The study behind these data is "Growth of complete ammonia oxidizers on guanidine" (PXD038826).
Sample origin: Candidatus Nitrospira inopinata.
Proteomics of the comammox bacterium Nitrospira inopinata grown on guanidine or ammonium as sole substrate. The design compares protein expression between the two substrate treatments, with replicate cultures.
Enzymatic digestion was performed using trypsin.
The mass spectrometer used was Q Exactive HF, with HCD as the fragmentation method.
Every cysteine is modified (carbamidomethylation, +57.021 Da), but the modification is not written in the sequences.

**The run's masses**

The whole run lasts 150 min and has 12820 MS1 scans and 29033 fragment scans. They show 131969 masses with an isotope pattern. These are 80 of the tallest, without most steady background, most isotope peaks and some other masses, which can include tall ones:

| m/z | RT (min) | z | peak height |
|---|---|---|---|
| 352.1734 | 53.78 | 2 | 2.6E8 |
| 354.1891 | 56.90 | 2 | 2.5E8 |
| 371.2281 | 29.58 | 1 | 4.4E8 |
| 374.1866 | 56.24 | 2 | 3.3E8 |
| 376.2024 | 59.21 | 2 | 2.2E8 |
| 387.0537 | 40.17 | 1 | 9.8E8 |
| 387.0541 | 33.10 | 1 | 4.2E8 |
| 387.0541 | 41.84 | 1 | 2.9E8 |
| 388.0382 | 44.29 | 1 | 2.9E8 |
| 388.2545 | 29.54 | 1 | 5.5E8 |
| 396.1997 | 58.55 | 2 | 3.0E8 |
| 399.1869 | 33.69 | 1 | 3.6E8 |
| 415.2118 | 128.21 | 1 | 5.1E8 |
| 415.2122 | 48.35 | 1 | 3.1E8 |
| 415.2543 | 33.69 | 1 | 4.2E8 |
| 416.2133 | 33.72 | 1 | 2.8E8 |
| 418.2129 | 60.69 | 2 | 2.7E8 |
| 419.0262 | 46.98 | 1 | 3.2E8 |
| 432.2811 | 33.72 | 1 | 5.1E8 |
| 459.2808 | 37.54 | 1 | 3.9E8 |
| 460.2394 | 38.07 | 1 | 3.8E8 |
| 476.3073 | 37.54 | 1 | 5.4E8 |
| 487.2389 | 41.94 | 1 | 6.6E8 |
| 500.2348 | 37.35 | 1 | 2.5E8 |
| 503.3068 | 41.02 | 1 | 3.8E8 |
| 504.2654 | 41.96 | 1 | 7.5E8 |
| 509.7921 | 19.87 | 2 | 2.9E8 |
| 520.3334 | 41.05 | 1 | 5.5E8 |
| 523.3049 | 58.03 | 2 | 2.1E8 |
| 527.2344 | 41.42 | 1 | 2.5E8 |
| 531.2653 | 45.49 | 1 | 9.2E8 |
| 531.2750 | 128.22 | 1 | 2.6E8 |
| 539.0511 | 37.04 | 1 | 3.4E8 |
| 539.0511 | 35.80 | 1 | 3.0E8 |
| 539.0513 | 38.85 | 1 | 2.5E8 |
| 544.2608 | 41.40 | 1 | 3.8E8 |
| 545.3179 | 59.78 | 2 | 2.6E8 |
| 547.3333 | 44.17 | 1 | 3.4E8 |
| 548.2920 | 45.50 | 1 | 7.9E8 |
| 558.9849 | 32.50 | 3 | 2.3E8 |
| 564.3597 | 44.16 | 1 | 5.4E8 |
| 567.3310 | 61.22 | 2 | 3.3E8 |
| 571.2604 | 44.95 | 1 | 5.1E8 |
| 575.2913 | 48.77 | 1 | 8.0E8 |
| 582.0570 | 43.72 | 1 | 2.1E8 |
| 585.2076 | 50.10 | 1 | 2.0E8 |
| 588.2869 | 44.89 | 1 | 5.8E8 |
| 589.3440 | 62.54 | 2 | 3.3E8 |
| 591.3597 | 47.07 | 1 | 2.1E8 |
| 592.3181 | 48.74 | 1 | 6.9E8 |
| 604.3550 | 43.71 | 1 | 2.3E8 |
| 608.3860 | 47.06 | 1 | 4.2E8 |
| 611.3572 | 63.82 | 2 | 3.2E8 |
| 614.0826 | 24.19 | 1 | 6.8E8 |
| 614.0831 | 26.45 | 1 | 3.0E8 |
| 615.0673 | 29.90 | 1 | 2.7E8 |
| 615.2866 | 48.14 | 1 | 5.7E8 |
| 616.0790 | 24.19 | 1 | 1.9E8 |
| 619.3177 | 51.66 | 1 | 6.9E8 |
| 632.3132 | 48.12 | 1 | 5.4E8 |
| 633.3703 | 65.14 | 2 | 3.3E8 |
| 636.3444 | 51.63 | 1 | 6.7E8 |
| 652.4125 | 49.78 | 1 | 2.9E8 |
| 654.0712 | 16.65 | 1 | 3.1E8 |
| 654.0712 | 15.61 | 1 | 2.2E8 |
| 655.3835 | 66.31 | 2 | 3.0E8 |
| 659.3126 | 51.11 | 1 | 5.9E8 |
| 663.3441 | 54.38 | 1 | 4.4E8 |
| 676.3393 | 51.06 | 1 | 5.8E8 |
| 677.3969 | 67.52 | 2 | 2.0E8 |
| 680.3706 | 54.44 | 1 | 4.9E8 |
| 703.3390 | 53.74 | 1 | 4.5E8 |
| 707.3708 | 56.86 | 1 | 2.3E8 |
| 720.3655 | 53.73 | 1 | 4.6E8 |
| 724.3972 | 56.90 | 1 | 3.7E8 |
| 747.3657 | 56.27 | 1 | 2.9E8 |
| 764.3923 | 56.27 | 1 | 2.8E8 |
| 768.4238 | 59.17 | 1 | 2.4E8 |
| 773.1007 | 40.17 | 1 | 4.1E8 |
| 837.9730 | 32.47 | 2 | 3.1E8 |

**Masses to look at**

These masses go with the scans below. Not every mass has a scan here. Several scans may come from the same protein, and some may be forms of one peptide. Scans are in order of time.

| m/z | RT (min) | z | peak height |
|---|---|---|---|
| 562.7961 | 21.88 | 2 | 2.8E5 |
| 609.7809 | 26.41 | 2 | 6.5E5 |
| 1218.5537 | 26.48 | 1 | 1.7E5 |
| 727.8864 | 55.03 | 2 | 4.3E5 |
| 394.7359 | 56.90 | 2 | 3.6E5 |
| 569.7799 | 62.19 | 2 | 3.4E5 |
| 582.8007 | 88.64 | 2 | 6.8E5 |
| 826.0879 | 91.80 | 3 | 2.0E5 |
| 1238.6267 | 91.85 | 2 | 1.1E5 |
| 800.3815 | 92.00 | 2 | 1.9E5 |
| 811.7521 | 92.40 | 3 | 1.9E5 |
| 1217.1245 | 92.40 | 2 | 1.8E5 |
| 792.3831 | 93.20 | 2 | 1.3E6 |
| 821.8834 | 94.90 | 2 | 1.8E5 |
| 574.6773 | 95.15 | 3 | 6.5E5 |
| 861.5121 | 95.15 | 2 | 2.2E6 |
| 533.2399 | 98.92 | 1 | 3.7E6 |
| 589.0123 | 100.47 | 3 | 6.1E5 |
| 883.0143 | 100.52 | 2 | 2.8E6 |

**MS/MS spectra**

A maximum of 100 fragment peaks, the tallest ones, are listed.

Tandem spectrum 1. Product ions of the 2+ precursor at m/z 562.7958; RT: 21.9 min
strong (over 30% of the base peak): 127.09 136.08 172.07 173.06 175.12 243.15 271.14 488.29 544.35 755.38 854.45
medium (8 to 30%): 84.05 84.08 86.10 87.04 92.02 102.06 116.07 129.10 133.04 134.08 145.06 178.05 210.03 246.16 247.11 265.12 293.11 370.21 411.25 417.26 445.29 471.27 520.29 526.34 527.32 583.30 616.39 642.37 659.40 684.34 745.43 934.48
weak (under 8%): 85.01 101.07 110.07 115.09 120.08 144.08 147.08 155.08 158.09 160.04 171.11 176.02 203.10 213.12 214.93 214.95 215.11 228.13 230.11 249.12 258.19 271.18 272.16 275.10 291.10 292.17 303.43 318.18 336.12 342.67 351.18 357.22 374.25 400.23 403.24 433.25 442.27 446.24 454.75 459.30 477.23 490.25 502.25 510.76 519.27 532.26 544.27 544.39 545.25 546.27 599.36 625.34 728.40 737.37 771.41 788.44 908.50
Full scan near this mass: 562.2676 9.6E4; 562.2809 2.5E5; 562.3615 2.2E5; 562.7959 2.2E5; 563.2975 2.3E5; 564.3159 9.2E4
Plausible peptides:
  [Carbamyl]-GAVVATGDVHR (fairly high)
Annotated peaks: imm H 110.07 | a(2) 144.08 | y(1)-NH3 158.09 | b(2) 172.07 | y(1) 175.12 | int(ATG) 230.11 | a(3) 243.15 | b(3) 271.14 | y(6)(2+) 342.67 | b(4) 370.21 | y(3) 411.25 | y(5) 583.30 | y(6) 684.34 | y(7)-H2O 737.37 | y(7) 755.38 | y(8) 854.45

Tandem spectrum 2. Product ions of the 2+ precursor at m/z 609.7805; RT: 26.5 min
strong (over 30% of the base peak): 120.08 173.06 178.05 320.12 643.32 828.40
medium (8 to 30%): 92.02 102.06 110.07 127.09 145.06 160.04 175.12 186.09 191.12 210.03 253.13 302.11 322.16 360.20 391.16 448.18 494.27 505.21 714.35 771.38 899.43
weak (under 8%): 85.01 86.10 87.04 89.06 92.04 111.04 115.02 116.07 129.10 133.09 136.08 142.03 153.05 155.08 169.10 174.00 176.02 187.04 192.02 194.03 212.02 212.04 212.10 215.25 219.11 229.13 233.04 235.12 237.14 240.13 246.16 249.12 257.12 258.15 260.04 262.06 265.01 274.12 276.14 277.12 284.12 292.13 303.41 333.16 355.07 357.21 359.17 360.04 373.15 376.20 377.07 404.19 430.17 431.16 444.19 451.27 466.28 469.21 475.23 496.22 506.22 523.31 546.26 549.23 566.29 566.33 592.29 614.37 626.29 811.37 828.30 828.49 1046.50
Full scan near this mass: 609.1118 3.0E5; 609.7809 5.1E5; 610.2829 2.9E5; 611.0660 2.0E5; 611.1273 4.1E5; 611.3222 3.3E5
Plausible peptides:
  [Carbamyl]-EFAGGAPADNAR (fairly high)
Annotated peaks: imm E 102.06 | imm F 120.08 | a(1) 145.06 | int(AP) 169.10 | b(1) 173.06 | y(1) 175.12 | int(NA) 186.09 | int(FA-CO) 191.12 | int(FA) 219.11 | y(2)-NH3 229.13 | int(APA) 240.13 | y(2) 246.16 | int(AGGA) 257.12 | int(FAG) 276.14 | int(PAD) 284.12 | a(2) 292.13 | b(2)-H2O 302.11 | b(2) 320.12 | y(6)(2+) 322.16 | int(FAGG) 333.16 | y(3) 360.20 | b(3)-H2O 373.15 | b(3) 391.16 | b(4)-H2O 430.17 | b(4) 448.18 | int(PADNA) 469.21 | y(4) 475.23 | b(5) 505.21 | y(5) 546.26 | y(6)-NH3 626.29 | y(6) 643.32 | y(7) 714.35 | y(8) 771.38 | y(9)-NH3 811.37 | y(9) 828.40 | y(10) 899.43 | y(11) 1046.50

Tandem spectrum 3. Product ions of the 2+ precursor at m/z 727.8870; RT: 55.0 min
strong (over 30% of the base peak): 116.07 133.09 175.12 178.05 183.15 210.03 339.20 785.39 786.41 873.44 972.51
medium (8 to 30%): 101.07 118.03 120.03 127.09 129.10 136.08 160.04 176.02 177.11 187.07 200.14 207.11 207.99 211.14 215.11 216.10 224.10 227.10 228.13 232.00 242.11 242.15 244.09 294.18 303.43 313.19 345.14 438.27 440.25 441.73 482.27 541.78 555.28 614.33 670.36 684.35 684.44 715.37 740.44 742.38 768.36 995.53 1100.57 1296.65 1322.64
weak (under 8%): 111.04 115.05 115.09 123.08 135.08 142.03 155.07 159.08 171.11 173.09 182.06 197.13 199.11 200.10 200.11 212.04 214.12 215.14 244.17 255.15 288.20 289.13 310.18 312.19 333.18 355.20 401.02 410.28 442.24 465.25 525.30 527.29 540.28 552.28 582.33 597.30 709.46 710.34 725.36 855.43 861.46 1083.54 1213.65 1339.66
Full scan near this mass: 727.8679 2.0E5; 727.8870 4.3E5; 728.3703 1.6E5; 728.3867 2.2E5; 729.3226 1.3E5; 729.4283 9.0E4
Plausible peptides:
  [Carbamyl]-TPLQVSATPNLDR (fairly high)
Annotated peaks: imm Q 101.07 | y(1) 175.12 | a(2) 214.12 | b(2)-H2O 224.10 | b(2) 242.11 | int(PLQ) 339.20 | b(3) 355.20 | int(PLQV) 438.27 | b(4)-H2O 465.25 | int(PLQVS) 525.30 | y(10)-H2O(2+) 541.78 | b(5) 582.33 | y(5)-NH3 597.30 | y(5) 614.33 | y(6) 715.37 | y(7) 786.41 | y(8)-H2O 855.43 | y(8) 873.44 | y(9) 972.51 | y(10)-NH3 1083.54 | y(10) 1100.57 | y(11) 1213.65

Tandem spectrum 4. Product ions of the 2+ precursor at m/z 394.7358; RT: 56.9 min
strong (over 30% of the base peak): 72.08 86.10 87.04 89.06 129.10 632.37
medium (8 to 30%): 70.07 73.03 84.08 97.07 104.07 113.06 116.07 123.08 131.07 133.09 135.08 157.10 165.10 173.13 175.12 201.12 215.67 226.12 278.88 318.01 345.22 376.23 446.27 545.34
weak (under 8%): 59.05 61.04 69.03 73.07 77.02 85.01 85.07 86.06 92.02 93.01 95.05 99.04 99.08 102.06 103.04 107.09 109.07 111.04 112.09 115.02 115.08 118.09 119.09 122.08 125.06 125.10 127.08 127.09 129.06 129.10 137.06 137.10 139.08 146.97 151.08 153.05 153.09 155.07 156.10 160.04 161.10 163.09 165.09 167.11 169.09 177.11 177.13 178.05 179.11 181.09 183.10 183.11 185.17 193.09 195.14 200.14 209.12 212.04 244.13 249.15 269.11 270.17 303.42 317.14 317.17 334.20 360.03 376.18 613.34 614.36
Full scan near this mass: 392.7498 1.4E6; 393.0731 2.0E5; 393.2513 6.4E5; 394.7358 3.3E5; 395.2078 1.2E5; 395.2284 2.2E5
Plausible peptides:
  [Carbamyl]-ISVTGLR (fairly high)
Annotated peaks: imm V 72.08 | imm L/I 86.10 | imm R-NH3 112.09 | a(1) 129.10 | b(1) 157.10 | y(1) 175.12 | b(2)-H2O 226.12 | b(2) 244.13 | y(3) 345.22 | y(4) 446.27 | y(5) 545.34 | y(6) 632.37

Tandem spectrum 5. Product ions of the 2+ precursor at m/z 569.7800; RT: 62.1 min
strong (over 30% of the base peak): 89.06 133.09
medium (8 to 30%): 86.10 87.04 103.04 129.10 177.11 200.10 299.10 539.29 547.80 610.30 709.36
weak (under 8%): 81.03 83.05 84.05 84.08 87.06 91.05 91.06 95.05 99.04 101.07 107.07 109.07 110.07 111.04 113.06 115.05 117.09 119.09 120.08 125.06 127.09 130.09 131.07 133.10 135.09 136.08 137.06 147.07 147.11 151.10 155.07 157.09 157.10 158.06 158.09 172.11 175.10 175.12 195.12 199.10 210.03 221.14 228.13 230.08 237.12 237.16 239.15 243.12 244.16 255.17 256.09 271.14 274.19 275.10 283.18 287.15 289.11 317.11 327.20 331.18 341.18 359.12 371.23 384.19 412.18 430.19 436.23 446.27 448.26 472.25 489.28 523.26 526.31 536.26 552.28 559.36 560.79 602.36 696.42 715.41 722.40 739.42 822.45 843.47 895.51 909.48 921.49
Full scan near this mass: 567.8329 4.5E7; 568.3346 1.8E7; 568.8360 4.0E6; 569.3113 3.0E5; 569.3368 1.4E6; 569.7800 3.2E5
Plausible peptides:
  [Carbamyl]-ADSIVSSFNR (fairly high)
Annotated peaks: imm L/I 86.10 | a(1) 87.06 | b(1) 115.05 | imm F 120.08 | y(1)-NH3 158.09 | y(1) 175.12 | b(2) 230.08 | a(3) 289.11 | b(3)-H2O 299.10 | b(3) 317.11 | b(4)-H2O 412.18 | b(4) 430.19 | y(3) 436.23 | y(4) 523.26 | y(5) 610.30 | y(6) 709.36 | y(7) 822.45 | y(8) 909.48

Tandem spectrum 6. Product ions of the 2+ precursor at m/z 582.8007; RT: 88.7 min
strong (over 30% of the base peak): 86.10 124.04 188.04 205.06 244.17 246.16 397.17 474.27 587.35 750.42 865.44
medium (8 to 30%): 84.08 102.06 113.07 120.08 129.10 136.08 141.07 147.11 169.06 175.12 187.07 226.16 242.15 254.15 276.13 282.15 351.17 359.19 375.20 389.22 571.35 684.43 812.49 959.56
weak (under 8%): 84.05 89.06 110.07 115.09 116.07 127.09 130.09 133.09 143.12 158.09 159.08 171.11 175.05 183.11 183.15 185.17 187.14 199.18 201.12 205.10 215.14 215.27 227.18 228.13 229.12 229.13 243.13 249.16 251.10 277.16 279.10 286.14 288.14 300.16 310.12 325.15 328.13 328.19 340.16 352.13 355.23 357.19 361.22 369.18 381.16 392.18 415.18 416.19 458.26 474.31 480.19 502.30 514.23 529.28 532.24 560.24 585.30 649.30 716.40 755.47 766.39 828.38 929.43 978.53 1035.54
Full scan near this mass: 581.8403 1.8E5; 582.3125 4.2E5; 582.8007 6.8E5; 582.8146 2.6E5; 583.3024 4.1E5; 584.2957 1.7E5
Plausible peptides:
  EGLDYLVEAR (high)
Annotated peaks: imm E-H2O 84.05 | imm L/I 86.10 | a(1) 102.06 | imm Y 136.08 | int(GL-CO) 143.12 | y(1)-NH3 158.09 | a(2) 159.08 | b(2)-H2O 169.06 | int(GL) 171.11 | y(1) 175.12 | b(2) 187.07 | int(LD-CO) 201.12 | int(LD) 229.12 | y(2)-NH3 229.13 | y(2) 246.16 | int(YL-CO) 249.16 | int(DY-CO) 251.10 | int(YL) 277.16 | int(DY) 279.10 | b(3)-H2O 282.15 | int(GLD) 286.14 | b(3) 300.16 | y(3)-H2O 357.19 | y(3) 375.20 | int(LDY) 392.18 | b(4)-H2O 397.17 | b(4) 415.18 | y(4) 474.27 | b(5)-H2O 560.24 | y(5) 587.35 | y(6) 750.42 | y(7) 865.44 | y(8) 978.53 | y(9) 1035.54

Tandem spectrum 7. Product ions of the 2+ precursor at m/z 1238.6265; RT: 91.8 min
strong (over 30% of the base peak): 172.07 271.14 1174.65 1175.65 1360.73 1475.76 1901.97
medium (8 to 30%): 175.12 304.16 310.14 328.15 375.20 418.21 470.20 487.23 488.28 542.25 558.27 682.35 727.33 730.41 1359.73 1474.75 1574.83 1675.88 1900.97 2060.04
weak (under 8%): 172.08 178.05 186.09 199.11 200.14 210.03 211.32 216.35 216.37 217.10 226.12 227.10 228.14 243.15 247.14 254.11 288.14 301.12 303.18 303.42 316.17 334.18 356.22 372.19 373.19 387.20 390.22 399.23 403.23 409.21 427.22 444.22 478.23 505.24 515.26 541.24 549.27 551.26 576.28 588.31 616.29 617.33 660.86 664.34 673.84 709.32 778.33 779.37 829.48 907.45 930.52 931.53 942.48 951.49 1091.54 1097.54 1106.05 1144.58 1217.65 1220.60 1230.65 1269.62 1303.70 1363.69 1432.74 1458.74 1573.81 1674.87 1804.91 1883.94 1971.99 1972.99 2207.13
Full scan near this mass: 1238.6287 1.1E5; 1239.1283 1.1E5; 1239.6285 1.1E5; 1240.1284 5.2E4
Plausible peptides:
  [Carbamyl]-QVFSAPETVDGQPFTVLELAER (fairly high)
Annotated peaks: b(1) 172.07 | y(1) 175.12 | int(GQ) 186.09 | int(PE-CO) 199.11 | int(QP) 226.12 | int(PE) 227.10 | a(2) 243.15 | int(VF) 247.14 | b(2)-NH3 254.11 | b(2) 271.14 | int(DGQ) 301.12 | y(2) 304.16 | int(PET-H2O) 310.14 | int(VFS-H2O) 316.17 | int(PET) 328.15 | int(VFS) 334.18 | int(LEL) 356.22 | int(QPF) 373.19 | y(3) 375.20 | a(3) 390.22 | b(3) 418.21 | int(PETV) 427.22 | b(4)-H2O 487.23 | y(4) 488.28 | b(4) 505.24 | int(PETVD) 542.25 | b(5)-H2O 558.27 | b(5) 576.28 | y(5) 617.33 | y(6) 730.41 | y(7) 829.48 | y(8) 930.52 | y(8) 13C 931.53 | y(17)-NH3(2+) 942.48 | y(21)-NH3(2+) 1144.58 | y(10) 1174.65 | y(10) 13C 1175.65 | y(12) 1359.73 | y(12) 13C 1360.73 | y(13) 1474.75 | y(13) 13C 1475.76 | y(14) 1573.81 | y(14) 13C 1574.83 | y(15) 1674.87 | y(17)-NH3 1883.94 | y(17) 1900.97 | y(18) 1971.99

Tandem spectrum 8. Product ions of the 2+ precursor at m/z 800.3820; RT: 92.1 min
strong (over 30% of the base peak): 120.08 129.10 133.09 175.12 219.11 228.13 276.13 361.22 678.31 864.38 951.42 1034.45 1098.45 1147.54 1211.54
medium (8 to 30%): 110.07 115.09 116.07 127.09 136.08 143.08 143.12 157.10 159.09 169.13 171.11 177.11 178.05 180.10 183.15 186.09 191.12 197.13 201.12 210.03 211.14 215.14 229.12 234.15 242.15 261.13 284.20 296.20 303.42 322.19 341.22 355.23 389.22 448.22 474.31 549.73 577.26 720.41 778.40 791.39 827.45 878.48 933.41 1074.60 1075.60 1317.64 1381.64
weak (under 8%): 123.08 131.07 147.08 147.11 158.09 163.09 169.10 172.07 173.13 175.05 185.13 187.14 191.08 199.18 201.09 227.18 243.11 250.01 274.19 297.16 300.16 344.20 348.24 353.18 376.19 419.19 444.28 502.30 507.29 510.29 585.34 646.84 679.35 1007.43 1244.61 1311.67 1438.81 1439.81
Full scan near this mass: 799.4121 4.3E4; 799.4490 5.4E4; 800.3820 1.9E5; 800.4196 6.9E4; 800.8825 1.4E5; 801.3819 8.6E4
Plausible peptides:
  FAGLLM[Oxidation]SWTESGER (high)
Annotated peaks: imm F 120.08 | y(1)-NH3 158.09 | imm W 159.09 | y(1) 175.12 | a(2) 191.12 | b(2) 219.11 | int(AGL) 242.15 | b(3) 276.13 | int(GLL) 284.20 | int(AGLL) 355.23 | a(4) 361.22 | b(4) 389.22 | y(4) 448.22 | a(5) 474.31 | b(5) 502.30 | y(9)(2+) 549.73 | y(5) 577.26 | b(6)-CH4SO 585.34 | y(6) 678.31 | y(7) 864.38 | y(8)-H2O 933.41 | y(8) 951.42 | y(9)-CH4SO 1034.45 | y(9) 1098.45 | y(10)-CH4SO 1147.54 | y(10) 1211.54 | y(12)-CH4SO 1317.64 | y(12) 1381.64

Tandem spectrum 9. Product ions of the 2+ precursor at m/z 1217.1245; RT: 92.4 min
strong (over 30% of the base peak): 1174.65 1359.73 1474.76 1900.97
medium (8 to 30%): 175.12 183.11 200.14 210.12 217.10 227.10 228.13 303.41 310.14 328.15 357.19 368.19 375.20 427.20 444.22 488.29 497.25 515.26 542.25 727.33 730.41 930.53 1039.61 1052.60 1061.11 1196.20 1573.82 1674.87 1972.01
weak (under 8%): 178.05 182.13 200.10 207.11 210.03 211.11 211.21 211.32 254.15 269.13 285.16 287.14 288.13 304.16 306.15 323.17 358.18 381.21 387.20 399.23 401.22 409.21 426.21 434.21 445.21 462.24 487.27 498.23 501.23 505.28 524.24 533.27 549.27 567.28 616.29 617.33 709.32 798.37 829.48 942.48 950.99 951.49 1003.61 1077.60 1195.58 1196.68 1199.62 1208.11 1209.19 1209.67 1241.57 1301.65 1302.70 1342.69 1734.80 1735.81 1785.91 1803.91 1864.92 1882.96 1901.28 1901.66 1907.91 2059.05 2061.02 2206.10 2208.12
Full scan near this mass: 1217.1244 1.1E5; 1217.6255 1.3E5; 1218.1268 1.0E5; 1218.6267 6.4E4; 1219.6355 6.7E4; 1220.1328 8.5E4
Compared with scan 7, the neutral mass is about 43.00 Da lighter. Recurring here: that scan's y(8), y(10), y(12), y(13), y(14), y(15), y(17) and y(18). Shifted by that mass: scan 7's b(2) to 228.13, b(3) to 375.20, b(4) to 462.24, b(5) to 533.27.
Plausible peptides:
  QVFSAPETVDGQPFTVLELAER (high)
Annotated peaks: y(1) 175.12 | a(2) 200.14 | b(2)-H2O 210.12 | b(2)-NH3 211.11 | int(PE) 227.10 | b(2) 228.13 | y(2)-NH3 287.14 | int(FSA-H2O) 288.13 | y(2) 304.16 | int(FSA) 306.15 | int(PET-H2O) 310.14 | int(PET) 328.15 | b(3)-H2O 357.19 | b(3)-NH3 358.18 | b(3) 375.20 | b(4)-H2O 444.22 | b(4)-NH3 445.21 | b(4) 462.24 | y(4) 488.29 | a(5) 505.28 | b(5)-H2O 515.26 | b(5) 533.27 | int(PETVD) 542.25 | y(5) 617.33 | y(6) 730.41 | y(7) 829.48 | y(8) 930.53 | y(17)-NH3(2+) 942.48 | y(17)(2+) 950.99 | y(17)(2+) 13C 951.49 | y(9) 1077.60 | y(10) 1174.65 | prec-H2O(2+) 1208.11 | b(12)-H2O 1241.57 | y(11) 1302.70 | y(12)-NH3 1342.69 | y(12) 1359.73 | y(13) 1474.76 | y(14) 1573.82 | y(15) 1674.87 | y(16)-H2O 1785.91 | y(16) 1803.91 | y(17)-H2O 1882.96 | y(17) 1900.97 | y(18) 1972.01 | b(19) 2059.05 | y(20) 2206.10

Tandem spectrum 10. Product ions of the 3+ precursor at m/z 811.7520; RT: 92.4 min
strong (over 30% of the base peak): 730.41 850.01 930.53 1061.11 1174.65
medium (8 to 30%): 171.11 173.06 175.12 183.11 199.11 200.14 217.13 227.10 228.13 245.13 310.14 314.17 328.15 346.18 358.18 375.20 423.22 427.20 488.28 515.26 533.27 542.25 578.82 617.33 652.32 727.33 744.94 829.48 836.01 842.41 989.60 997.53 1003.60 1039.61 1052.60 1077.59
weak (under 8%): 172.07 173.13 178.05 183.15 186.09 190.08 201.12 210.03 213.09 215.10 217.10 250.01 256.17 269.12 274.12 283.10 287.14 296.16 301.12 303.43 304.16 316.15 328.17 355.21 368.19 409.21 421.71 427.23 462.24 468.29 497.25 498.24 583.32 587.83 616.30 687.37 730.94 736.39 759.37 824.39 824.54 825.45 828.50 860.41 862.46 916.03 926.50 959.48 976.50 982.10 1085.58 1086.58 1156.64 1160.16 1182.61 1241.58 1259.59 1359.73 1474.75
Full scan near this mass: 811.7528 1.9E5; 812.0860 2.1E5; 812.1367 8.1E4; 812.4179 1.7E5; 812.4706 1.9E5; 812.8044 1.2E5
Same neutral mass as scan 9, at another charge and at about the same time. The peaks in common include that scan's y(5), y(6), y(7), y(8), y(9), y(10), y(12) and y(13).
Plausible peptides:
  QVFSAPETVDGQPFTVLELAER (high)
Annotated peaks: y(1) 175.12 | a(2) 200.14 | b(2) 228.13 | y(2)-NH3 287.14 | int(ELA-H2O) 296.16 | int(DGQ) 301.12 | y(2) 304.16 | int(ELA) 314.17 | int(TVD) 316.15 | int(PFT-H2O) 328.17 | int(PFT) 346.18 | b(3)-NH3 358.18 | b(3) 375.20 | b(4) 462.24 | y(4) 488.28 | b(5)-H2O 515.26 | b(5) 533.27 | int(PETVD) 542.25 | y(10)-H2O(2+) 578.82 | y(10)(2+) 587.83 | y(5) 617.33 | int(PFTVLE) 687.37 | y(6) 730.41 | b(7) 759.37 | y(7) 829.48 | b(8)-H2O 842.41 | b(8) 860.41 | y(8) 930.53 | b(9) 959.48 | y(9) 1077.59 | y(10)-H2O 1156.64 | y(10) 1174.65 | b(12)-H2O 1241.58 | b(12) 1259.59 | y(12) 1359.73 | y(13) 1474.75

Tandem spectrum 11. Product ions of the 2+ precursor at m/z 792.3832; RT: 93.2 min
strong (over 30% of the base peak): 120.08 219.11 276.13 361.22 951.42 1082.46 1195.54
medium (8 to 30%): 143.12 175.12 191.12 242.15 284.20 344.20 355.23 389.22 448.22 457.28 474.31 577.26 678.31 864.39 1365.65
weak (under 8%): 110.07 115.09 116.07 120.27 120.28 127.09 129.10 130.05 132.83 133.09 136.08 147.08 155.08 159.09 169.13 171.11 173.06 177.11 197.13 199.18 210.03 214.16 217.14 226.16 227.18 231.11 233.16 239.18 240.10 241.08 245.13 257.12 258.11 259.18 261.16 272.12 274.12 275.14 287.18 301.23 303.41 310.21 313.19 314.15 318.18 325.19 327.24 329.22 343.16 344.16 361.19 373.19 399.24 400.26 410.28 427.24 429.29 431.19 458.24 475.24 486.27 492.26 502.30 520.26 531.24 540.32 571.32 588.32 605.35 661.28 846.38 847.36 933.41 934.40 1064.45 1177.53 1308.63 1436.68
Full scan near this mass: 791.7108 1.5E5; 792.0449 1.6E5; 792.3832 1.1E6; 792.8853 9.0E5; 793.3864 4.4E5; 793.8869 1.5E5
Compared with scan 8, the neutral mass is about 16.00 Da lighter. The peaks in common include scan 8's b(4), b(5), y(1), y(4), y(5), y(6), y(7) and y(8). Shifted by that mass: that scan's y(9) to 1082.46, y(10) to 1195.54, y(12) to 1365.65.
Plausible peptides:
  FAGLLMSWTESGER (high)
Annotated peaks: imm F 120.08 | int(GL-CO) 143.12 | imm W 159.09 | int(GL) 171.11 | y(1) 175.12 | a(2) 191.12 | int(LL-CO) 199.18 | int(LM-CO) 217.14 | b(2) 219.11 | int(LL) 227.18 | int(AGL) 242.15 | int(LM) 245.13 | int(SW) 274.12 | b(3) 276.13 | int(GLL) 284.20 | y(3)-NH3 344.16 | int(AGLL) 355.23 | y(3) 361.19 | a(4) 361.22 | b(4) 389.22 | y(4)-NH3 431.19 | y(4) 448.22 | a(5) 474.31 | b(5) 502.30 | y(5) 577.26 | y(6)-NH3 661.28 | y(6) 678.31 | y(7)-H2O 846.38 | y(7)-NH3 847.36 | y(7) 864.39 | y(8)-H2O 933.41 | y(8)-NH3 934.40 | y(8) 951.42 | y(9)-H2O 1064.45 | y(9) 1082.46 | y(10)-H2O 1177.53 | y(10) 1195.54 | y(11) 1308.63 | y(12) 1365.65 | y(13) 1436.68

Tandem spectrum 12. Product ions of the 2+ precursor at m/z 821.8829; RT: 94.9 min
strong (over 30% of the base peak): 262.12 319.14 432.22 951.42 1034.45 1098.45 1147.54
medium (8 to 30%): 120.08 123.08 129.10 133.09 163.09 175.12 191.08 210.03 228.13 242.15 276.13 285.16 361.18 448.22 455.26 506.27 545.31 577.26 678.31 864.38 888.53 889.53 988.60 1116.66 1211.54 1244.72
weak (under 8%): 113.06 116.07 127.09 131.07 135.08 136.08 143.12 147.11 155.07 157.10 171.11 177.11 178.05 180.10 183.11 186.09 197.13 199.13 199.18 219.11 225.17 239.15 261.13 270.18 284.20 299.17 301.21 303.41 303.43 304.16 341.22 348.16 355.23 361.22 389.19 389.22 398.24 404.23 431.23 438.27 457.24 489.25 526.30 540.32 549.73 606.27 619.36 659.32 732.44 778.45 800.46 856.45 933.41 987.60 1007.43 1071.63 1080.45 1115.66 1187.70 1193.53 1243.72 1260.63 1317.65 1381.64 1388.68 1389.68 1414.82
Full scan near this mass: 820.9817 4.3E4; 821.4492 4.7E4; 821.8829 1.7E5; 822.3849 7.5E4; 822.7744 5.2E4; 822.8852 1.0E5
Compared with scan 8, this peptide measures about 43.00 Da heavier. Shared peaks include that scan's y(5), y(6), y(7), y(8), y(9), y(9)(2+), y(10) and y(12). Moved by the same mass: scan 8's b(2) to 262.12, b(3) to 319.14, b(4) to 432.22, b(5) to 545.31.
Plausible peptides:
  [Carbamyl]-FAGLLM[Oxidation]SWTESGER (fairly high)
Annotated peaks: imm F 120.08 | int(GL-CO) 143.12 | a(1) 163.09 | int(GL) 171.11 | y(1) 175.12 | b(1) 191.08 | int(AGL) 242.15 | int(LM[Oxidation]) 261.13 | b(2) 262.12 | int(GLL) 284.20 | y(2) 304.16 | b(3) 319.14 | int(LM[Oxidation]S) 348.16 | int(AGLL) 355.23 | y(3) 361.18 | a(4) 404.23 | int(GLLM[Oxidation]) 431.23 | b(4) 432.22 | y(4) 448.22 | b(5) 545.31 | y(9)(2+) 549.73 | y(5) 577.26 | y(10)(2+) 606.27 | y(6) 678.31 | y(7) 864.38 | y(8)-H2O 933.41 | y(8) 951.42 | y(9)-CH4SO 1034.45 | y(9)-H2O 1080.45 | y(9) 1098.45 | y(10)-CH4SO 1147.54 | y(10)-H2O 1193.53 | y(10) 1211.54 | y(12)-CH4SO 1317.65 | y(12) 1381.64 | y(13)-CH4SO 1388.68 | y(13)-CH4SO 13C 1389.68

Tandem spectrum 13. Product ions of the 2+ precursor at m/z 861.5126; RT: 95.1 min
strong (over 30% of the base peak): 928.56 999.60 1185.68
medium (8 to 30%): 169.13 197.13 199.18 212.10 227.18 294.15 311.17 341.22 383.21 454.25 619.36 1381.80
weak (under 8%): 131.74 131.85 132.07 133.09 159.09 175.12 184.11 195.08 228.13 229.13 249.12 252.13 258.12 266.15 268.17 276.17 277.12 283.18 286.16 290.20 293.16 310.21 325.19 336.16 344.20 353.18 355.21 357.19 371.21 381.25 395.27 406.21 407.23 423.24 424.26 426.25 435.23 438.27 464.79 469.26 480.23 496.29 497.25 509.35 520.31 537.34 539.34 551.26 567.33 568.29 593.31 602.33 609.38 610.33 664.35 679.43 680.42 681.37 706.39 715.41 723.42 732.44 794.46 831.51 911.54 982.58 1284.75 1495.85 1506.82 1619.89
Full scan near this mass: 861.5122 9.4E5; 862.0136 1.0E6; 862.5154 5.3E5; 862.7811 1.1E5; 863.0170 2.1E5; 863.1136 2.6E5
Plausible peptides:
  LINPVWAPVLPVFTR (high)
Annotated peaks: imm W 159.09 | int(PV-CO) 169.13 | y(1) 175.12 | int(NP-CO) 184.11 | int(PV) 197.13 | a(2) 199.18 | int(NP) 212.10 | b(2) 227.18 | int(IN) 228.13 | int(FT) 249.12 | int(WA) 258.12 | int(APV) 268.17 | y(2) 276.17 | int(VW) 286.16 | int(PVL) 310.21 | int(NPV) 311.17 | int(INP) 325.19 | b(3) 341.22 | int(PVF) 344.20 | int(VWA) 357.19 | int(APVL) 381.25 | int(PVW) 383.21 | y(3)-NH3 406.21 | y(3) 423.24 | int(INPV) 424.26 | b(4) 438.27 | int(PVWA) 454.25 | y(8)(2+) 464.79 | int(NPVW) 497.25 | a(5) 509.35 | b(5)-NH3 520.31 | b(5) 537.34 | y(5)-NH3 602.33 | y(5) 619.36 | b(6)-NH3 706.39 | y(6)-NH3 715.41 | b(6) 723.42 | y(6) 732.44 | b(7) 794.46 | y(7) 831.51 | y(8)-NH3 911.54 | y(8) 928.56 | y(9)-NH3 982.58 | y(9) 999.60 | y(10) 1185.68 | y(11) 1284.75 | y(12) 1381.80 | y(13) 1495.85

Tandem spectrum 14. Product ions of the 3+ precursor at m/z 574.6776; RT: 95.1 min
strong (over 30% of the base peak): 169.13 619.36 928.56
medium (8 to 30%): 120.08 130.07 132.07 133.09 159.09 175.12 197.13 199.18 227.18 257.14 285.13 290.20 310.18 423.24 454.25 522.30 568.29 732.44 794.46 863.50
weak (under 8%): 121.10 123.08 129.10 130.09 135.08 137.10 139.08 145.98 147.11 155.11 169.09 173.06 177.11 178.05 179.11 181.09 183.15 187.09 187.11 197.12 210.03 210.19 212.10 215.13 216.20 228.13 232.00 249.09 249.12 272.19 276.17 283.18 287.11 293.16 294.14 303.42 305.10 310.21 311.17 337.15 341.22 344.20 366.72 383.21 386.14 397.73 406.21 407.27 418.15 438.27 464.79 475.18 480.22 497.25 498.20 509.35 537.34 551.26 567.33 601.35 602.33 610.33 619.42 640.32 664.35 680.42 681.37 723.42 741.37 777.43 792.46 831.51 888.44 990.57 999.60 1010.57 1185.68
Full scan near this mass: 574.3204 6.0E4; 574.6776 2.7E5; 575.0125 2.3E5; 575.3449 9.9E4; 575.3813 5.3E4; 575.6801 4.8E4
The same neutral mass as scan 13, in a different charge state and at about the same time. The peaks in common include that scan's y(3), y(5), y(6), y(7), y(8), y(8)(2+), y(9) and y(10).
Plausible peptides:
  LINPVWAPVLPVFTR (high)
Annotated peaks: imm F 120.08 | imm W 159.09 | int(PV-CO) 169.13 | y(1) 175.12 | int(PV) 197.13 | a(2) 199.18 | int(NP) 212.10 | b(2) 227.18 | int(IN) 228.13 | int(FT) 249.12 | y(2) 276.17 | y(5)(2+) 310.18 | int(PVL) 310.21 | int(NPV) 311.17 | b(3) 341.22 | int(PVF) 344.20 | y(6)(2+) 366.72 | int(PVW) 383.21 | y(3)-NH3 406.21 | int(PVLP) 407.27 | y(3) 423.24 | b(4) 438.27 | int(PVWA) 454.25 | y(8)(2+) 464.79 | int(NPVW) 497.25 | a(5) 509.35 | y(4) 522.30 | b(5) 537.34 | y(5)-H2O 601.35 | y(5)-NH3 602.33 | y(5) 619.36 | b(6) 723.42 | y(6) 732.44 | b(7)-NH3 777.43 | b(7) 794.46 | y(7) 831.51 | y(8) 928.56 | b(9) 990.57 | y(9) 999.60 | y(10) 1185.68

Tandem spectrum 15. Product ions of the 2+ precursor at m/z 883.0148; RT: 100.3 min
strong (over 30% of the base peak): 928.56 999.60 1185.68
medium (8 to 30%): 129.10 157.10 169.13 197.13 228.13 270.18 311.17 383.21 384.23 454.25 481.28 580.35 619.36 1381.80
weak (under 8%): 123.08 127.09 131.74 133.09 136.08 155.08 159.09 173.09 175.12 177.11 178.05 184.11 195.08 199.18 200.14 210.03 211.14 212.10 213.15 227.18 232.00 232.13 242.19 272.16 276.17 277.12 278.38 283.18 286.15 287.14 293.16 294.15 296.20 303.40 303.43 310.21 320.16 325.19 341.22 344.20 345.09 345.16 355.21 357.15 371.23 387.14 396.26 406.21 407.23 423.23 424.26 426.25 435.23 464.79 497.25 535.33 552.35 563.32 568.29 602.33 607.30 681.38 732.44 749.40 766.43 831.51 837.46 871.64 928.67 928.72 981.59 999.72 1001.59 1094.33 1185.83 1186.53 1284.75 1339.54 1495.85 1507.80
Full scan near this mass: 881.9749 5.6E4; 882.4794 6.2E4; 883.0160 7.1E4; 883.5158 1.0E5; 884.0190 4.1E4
Compared with scan 14, the neutral mass is about 43.00 Da heavier. The peaks in common include scan 14's y(3), y(5), y(6), y(7), y(8), y(8)(2+), y(9) and y(10). Shifted by that mass: that scan's b(2) to 270.18, b(3) to 384.23, b(4) to 481.28, b(5) to 580.35, b(6) to 766.43.
Plausible peptides:
  [Carbamyl]-LINPVWAPVLPVFTR (fairly high)
Annotated peaks: a(1) 129.10 | b(1) 157.10 | imm W 159.09 | int(PV-CO) 169.13 | y(1) 175.12 | int(NP-CO) 184.11 | int(PV) 197.13 | int(IN-CO) 200.14 | int(LP) 211.14 | int(NP) 212.10 | int(IN) 228.13 | a(2) 242.19 | b(2) 270.18 | y(2) 276.17 | int(VW) 286.15 | int(PVL) 310.21 | int(NPV) 311.17 | int(INP) 325.19 | int(PVF) 344.20 | int(PVW) 383.21 | b(3) 384.23 | y(3)-NH3 406.21 | y(3) 423.23 | int(INPV) 424.26 | int(PVWA) 454.25 | y(8)(2+) 464.79 | b(4) 481.28 | int(NPVW) 497.25 | a(5) 552.35 | b(5)-NH3 563.32 | b(5) 580.35 | y(5)-NH3 602.33 | y(5) 619.36 | y(6) 732.44 | b(6)-NH3 749.40 | b(6) 766.43 | y(7) 831.51 | b(7) 837.46 | y(8) 928.56 | y(9)-H2O 981.59 | y(9) 999.60 | y(10) 1185.68 | y(11) 1284.75 | y(12) 1381.80 | y(13) 1495.85

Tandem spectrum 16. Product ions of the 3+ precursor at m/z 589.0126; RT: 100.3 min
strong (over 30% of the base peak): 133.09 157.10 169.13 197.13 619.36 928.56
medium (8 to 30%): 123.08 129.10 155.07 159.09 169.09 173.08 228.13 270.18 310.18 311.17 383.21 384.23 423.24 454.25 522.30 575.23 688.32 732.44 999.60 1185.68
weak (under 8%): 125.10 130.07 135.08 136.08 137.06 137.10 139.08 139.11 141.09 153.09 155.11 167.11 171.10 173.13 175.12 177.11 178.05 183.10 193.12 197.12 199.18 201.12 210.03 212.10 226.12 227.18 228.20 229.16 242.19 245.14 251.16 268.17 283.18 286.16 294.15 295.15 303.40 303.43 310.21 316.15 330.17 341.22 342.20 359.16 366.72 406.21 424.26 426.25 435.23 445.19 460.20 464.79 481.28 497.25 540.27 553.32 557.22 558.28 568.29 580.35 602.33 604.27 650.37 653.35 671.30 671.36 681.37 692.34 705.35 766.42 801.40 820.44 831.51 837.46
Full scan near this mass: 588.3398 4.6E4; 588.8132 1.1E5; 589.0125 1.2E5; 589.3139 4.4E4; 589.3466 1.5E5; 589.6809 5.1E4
The same neutral mass as scan 15, at another charge and at about the same time. The peaks in common include scan 15's y(3), y(5), y(6), y(7), y(8), y(8)(2+), y(9) and y(10).
Plausible peptides:
  [Carbamyl]-LINPVWAPVLPVFTR (fairly high)
Annotated peaks: a(1) 129.10 | b(1) 157.10 | imm W 159.09 | int(PV-CO) 169.13 | y(1) 175.12 | int(PV) 197.13 | int(NP) 212.10 | int(IN) 228.13 | a(2) 242.19 | int(APV) 268.17 | b(2) 270.18 | int(VW) 286.16 | y(5)(2+) 310.18 | int(PVL) 310.21 | int(NPV) 311.17 | y(6)(2+) 366.72 | int(PVW) 383.21 | b(3) 384.23 | y(3)-NH3 406.21 | y(3) 423.24 | int(INPV) 424.26 | int(PVWA) 454.25 | y(8)(2+) 464.79 | b(4) 481.28 | int(NPVW) 497.25 | y(4) 522.30 | b(5) 580.35 | y(5)-NH3 602.33 | y(5) 619.36 | int(PVWAPV) 650.37 | y(6) 732.44 | b(6) 766.42 | b(7)-NH3 820.44 | y(7) 831.51 | b(7) 837.46 | y(8) 928.56 | y(9) 999.60 | y(10) 1185.68

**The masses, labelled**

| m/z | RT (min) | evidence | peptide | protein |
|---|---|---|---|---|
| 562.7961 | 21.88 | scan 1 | [Carbamyl]-GAVVATGDVHR | apgM |
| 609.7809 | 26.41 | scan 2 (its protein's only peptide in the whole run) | [Carbamyl]-EFAGGAPADNAR | trpD (rests on one peptide) |
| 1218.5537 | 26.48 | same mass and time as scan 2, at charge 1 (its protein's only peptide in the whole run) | [Carbamyl]-EFAGGAPADNAR | trpD (rests on one peptide) |
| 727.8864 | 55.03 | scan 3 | [Carbamyl]-TPLQVSATPNLDR | apgM |
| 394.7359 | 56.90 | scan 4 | [Carbamyl]-ISVTGLR | acnA |
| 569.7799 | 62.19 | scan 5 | [Carbamyl]-ADSIVSSFNR | acnA |
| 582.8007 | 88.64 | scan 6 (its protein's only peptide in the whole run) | EGLDYLVEAR | aroF (rests on one peptide) |
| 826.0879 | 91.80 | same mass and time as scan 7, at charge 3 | [Carbamyl]-QVFSAPETVDGQPFTVLELAER | 2-oxoadipate dioxygenase/decarboxylase (A0A0S4KV38) |
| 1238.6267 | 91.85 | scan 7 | [Carbamyl]-QVFSAPETVDGQPFTVLELAER | 2-oxoadipate dioxygenase/decarboxylase (A0A0S4KV38) |
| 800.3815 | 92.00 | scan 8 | FAGLLM[Oxidation]SWTESGER | amoB |
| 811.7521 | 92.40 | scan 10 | QVFSAPETVDGQPFTVLELAER | 2-oxoadipate dioxygenase/decarboxylase (A0A0S4KV38) |
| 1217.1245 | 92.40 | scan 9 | QVFSAPETVDGQPFTVLELAER | 2-oxoadipate dioxygenase/decarboxylase (A0A0S4KV38) |
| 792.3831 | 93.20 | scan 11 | FAGLLMSWTESGER | amoB |
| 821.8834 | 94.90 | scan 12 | [Carbamyl]-FAGLLM[Oxidation]SWTESGER | amoB |
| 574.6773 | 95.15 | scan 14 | LINPVWAPVLPVFTR | amoB |
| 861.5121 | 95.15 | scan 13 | LINPVWAPVLPVFTR | amoB |
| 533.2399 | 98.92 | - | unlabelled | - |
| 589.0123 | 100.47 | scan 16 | [Carbamyl]-LINPVWAPVLPVFTR | amoB |
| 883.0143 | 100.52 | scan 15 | [Carbamyl]-LINPVWAPVLPVFTR | amoB |

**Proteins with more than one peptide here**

- Scans 1 and 3: 2 peptides of 2,3-Bisphosphoglycerate-independent phosphoglycerate mutase (apgM, A0A0S4KPQ3, Candidatus Nitrospira). These scans cover residues 23-35 and 250-260 of its 402 residues.
- Scans 4 and 5: 2 peptides of Aconitate hydratase A (acnA, A0A0S4KU51, Candidatus Nitrospira). These scans cover residues 436-445 and 696-702 of its 748 residues.
- Scans 8, 11, 12, 13, 14, 15 and 16: 2 peptides of Ammonia monooxygenase, subunit B (amoB, A0A0S4KWM9, Candidatus Nitrospira). These scans cover residues 388-416 of its 419 residues.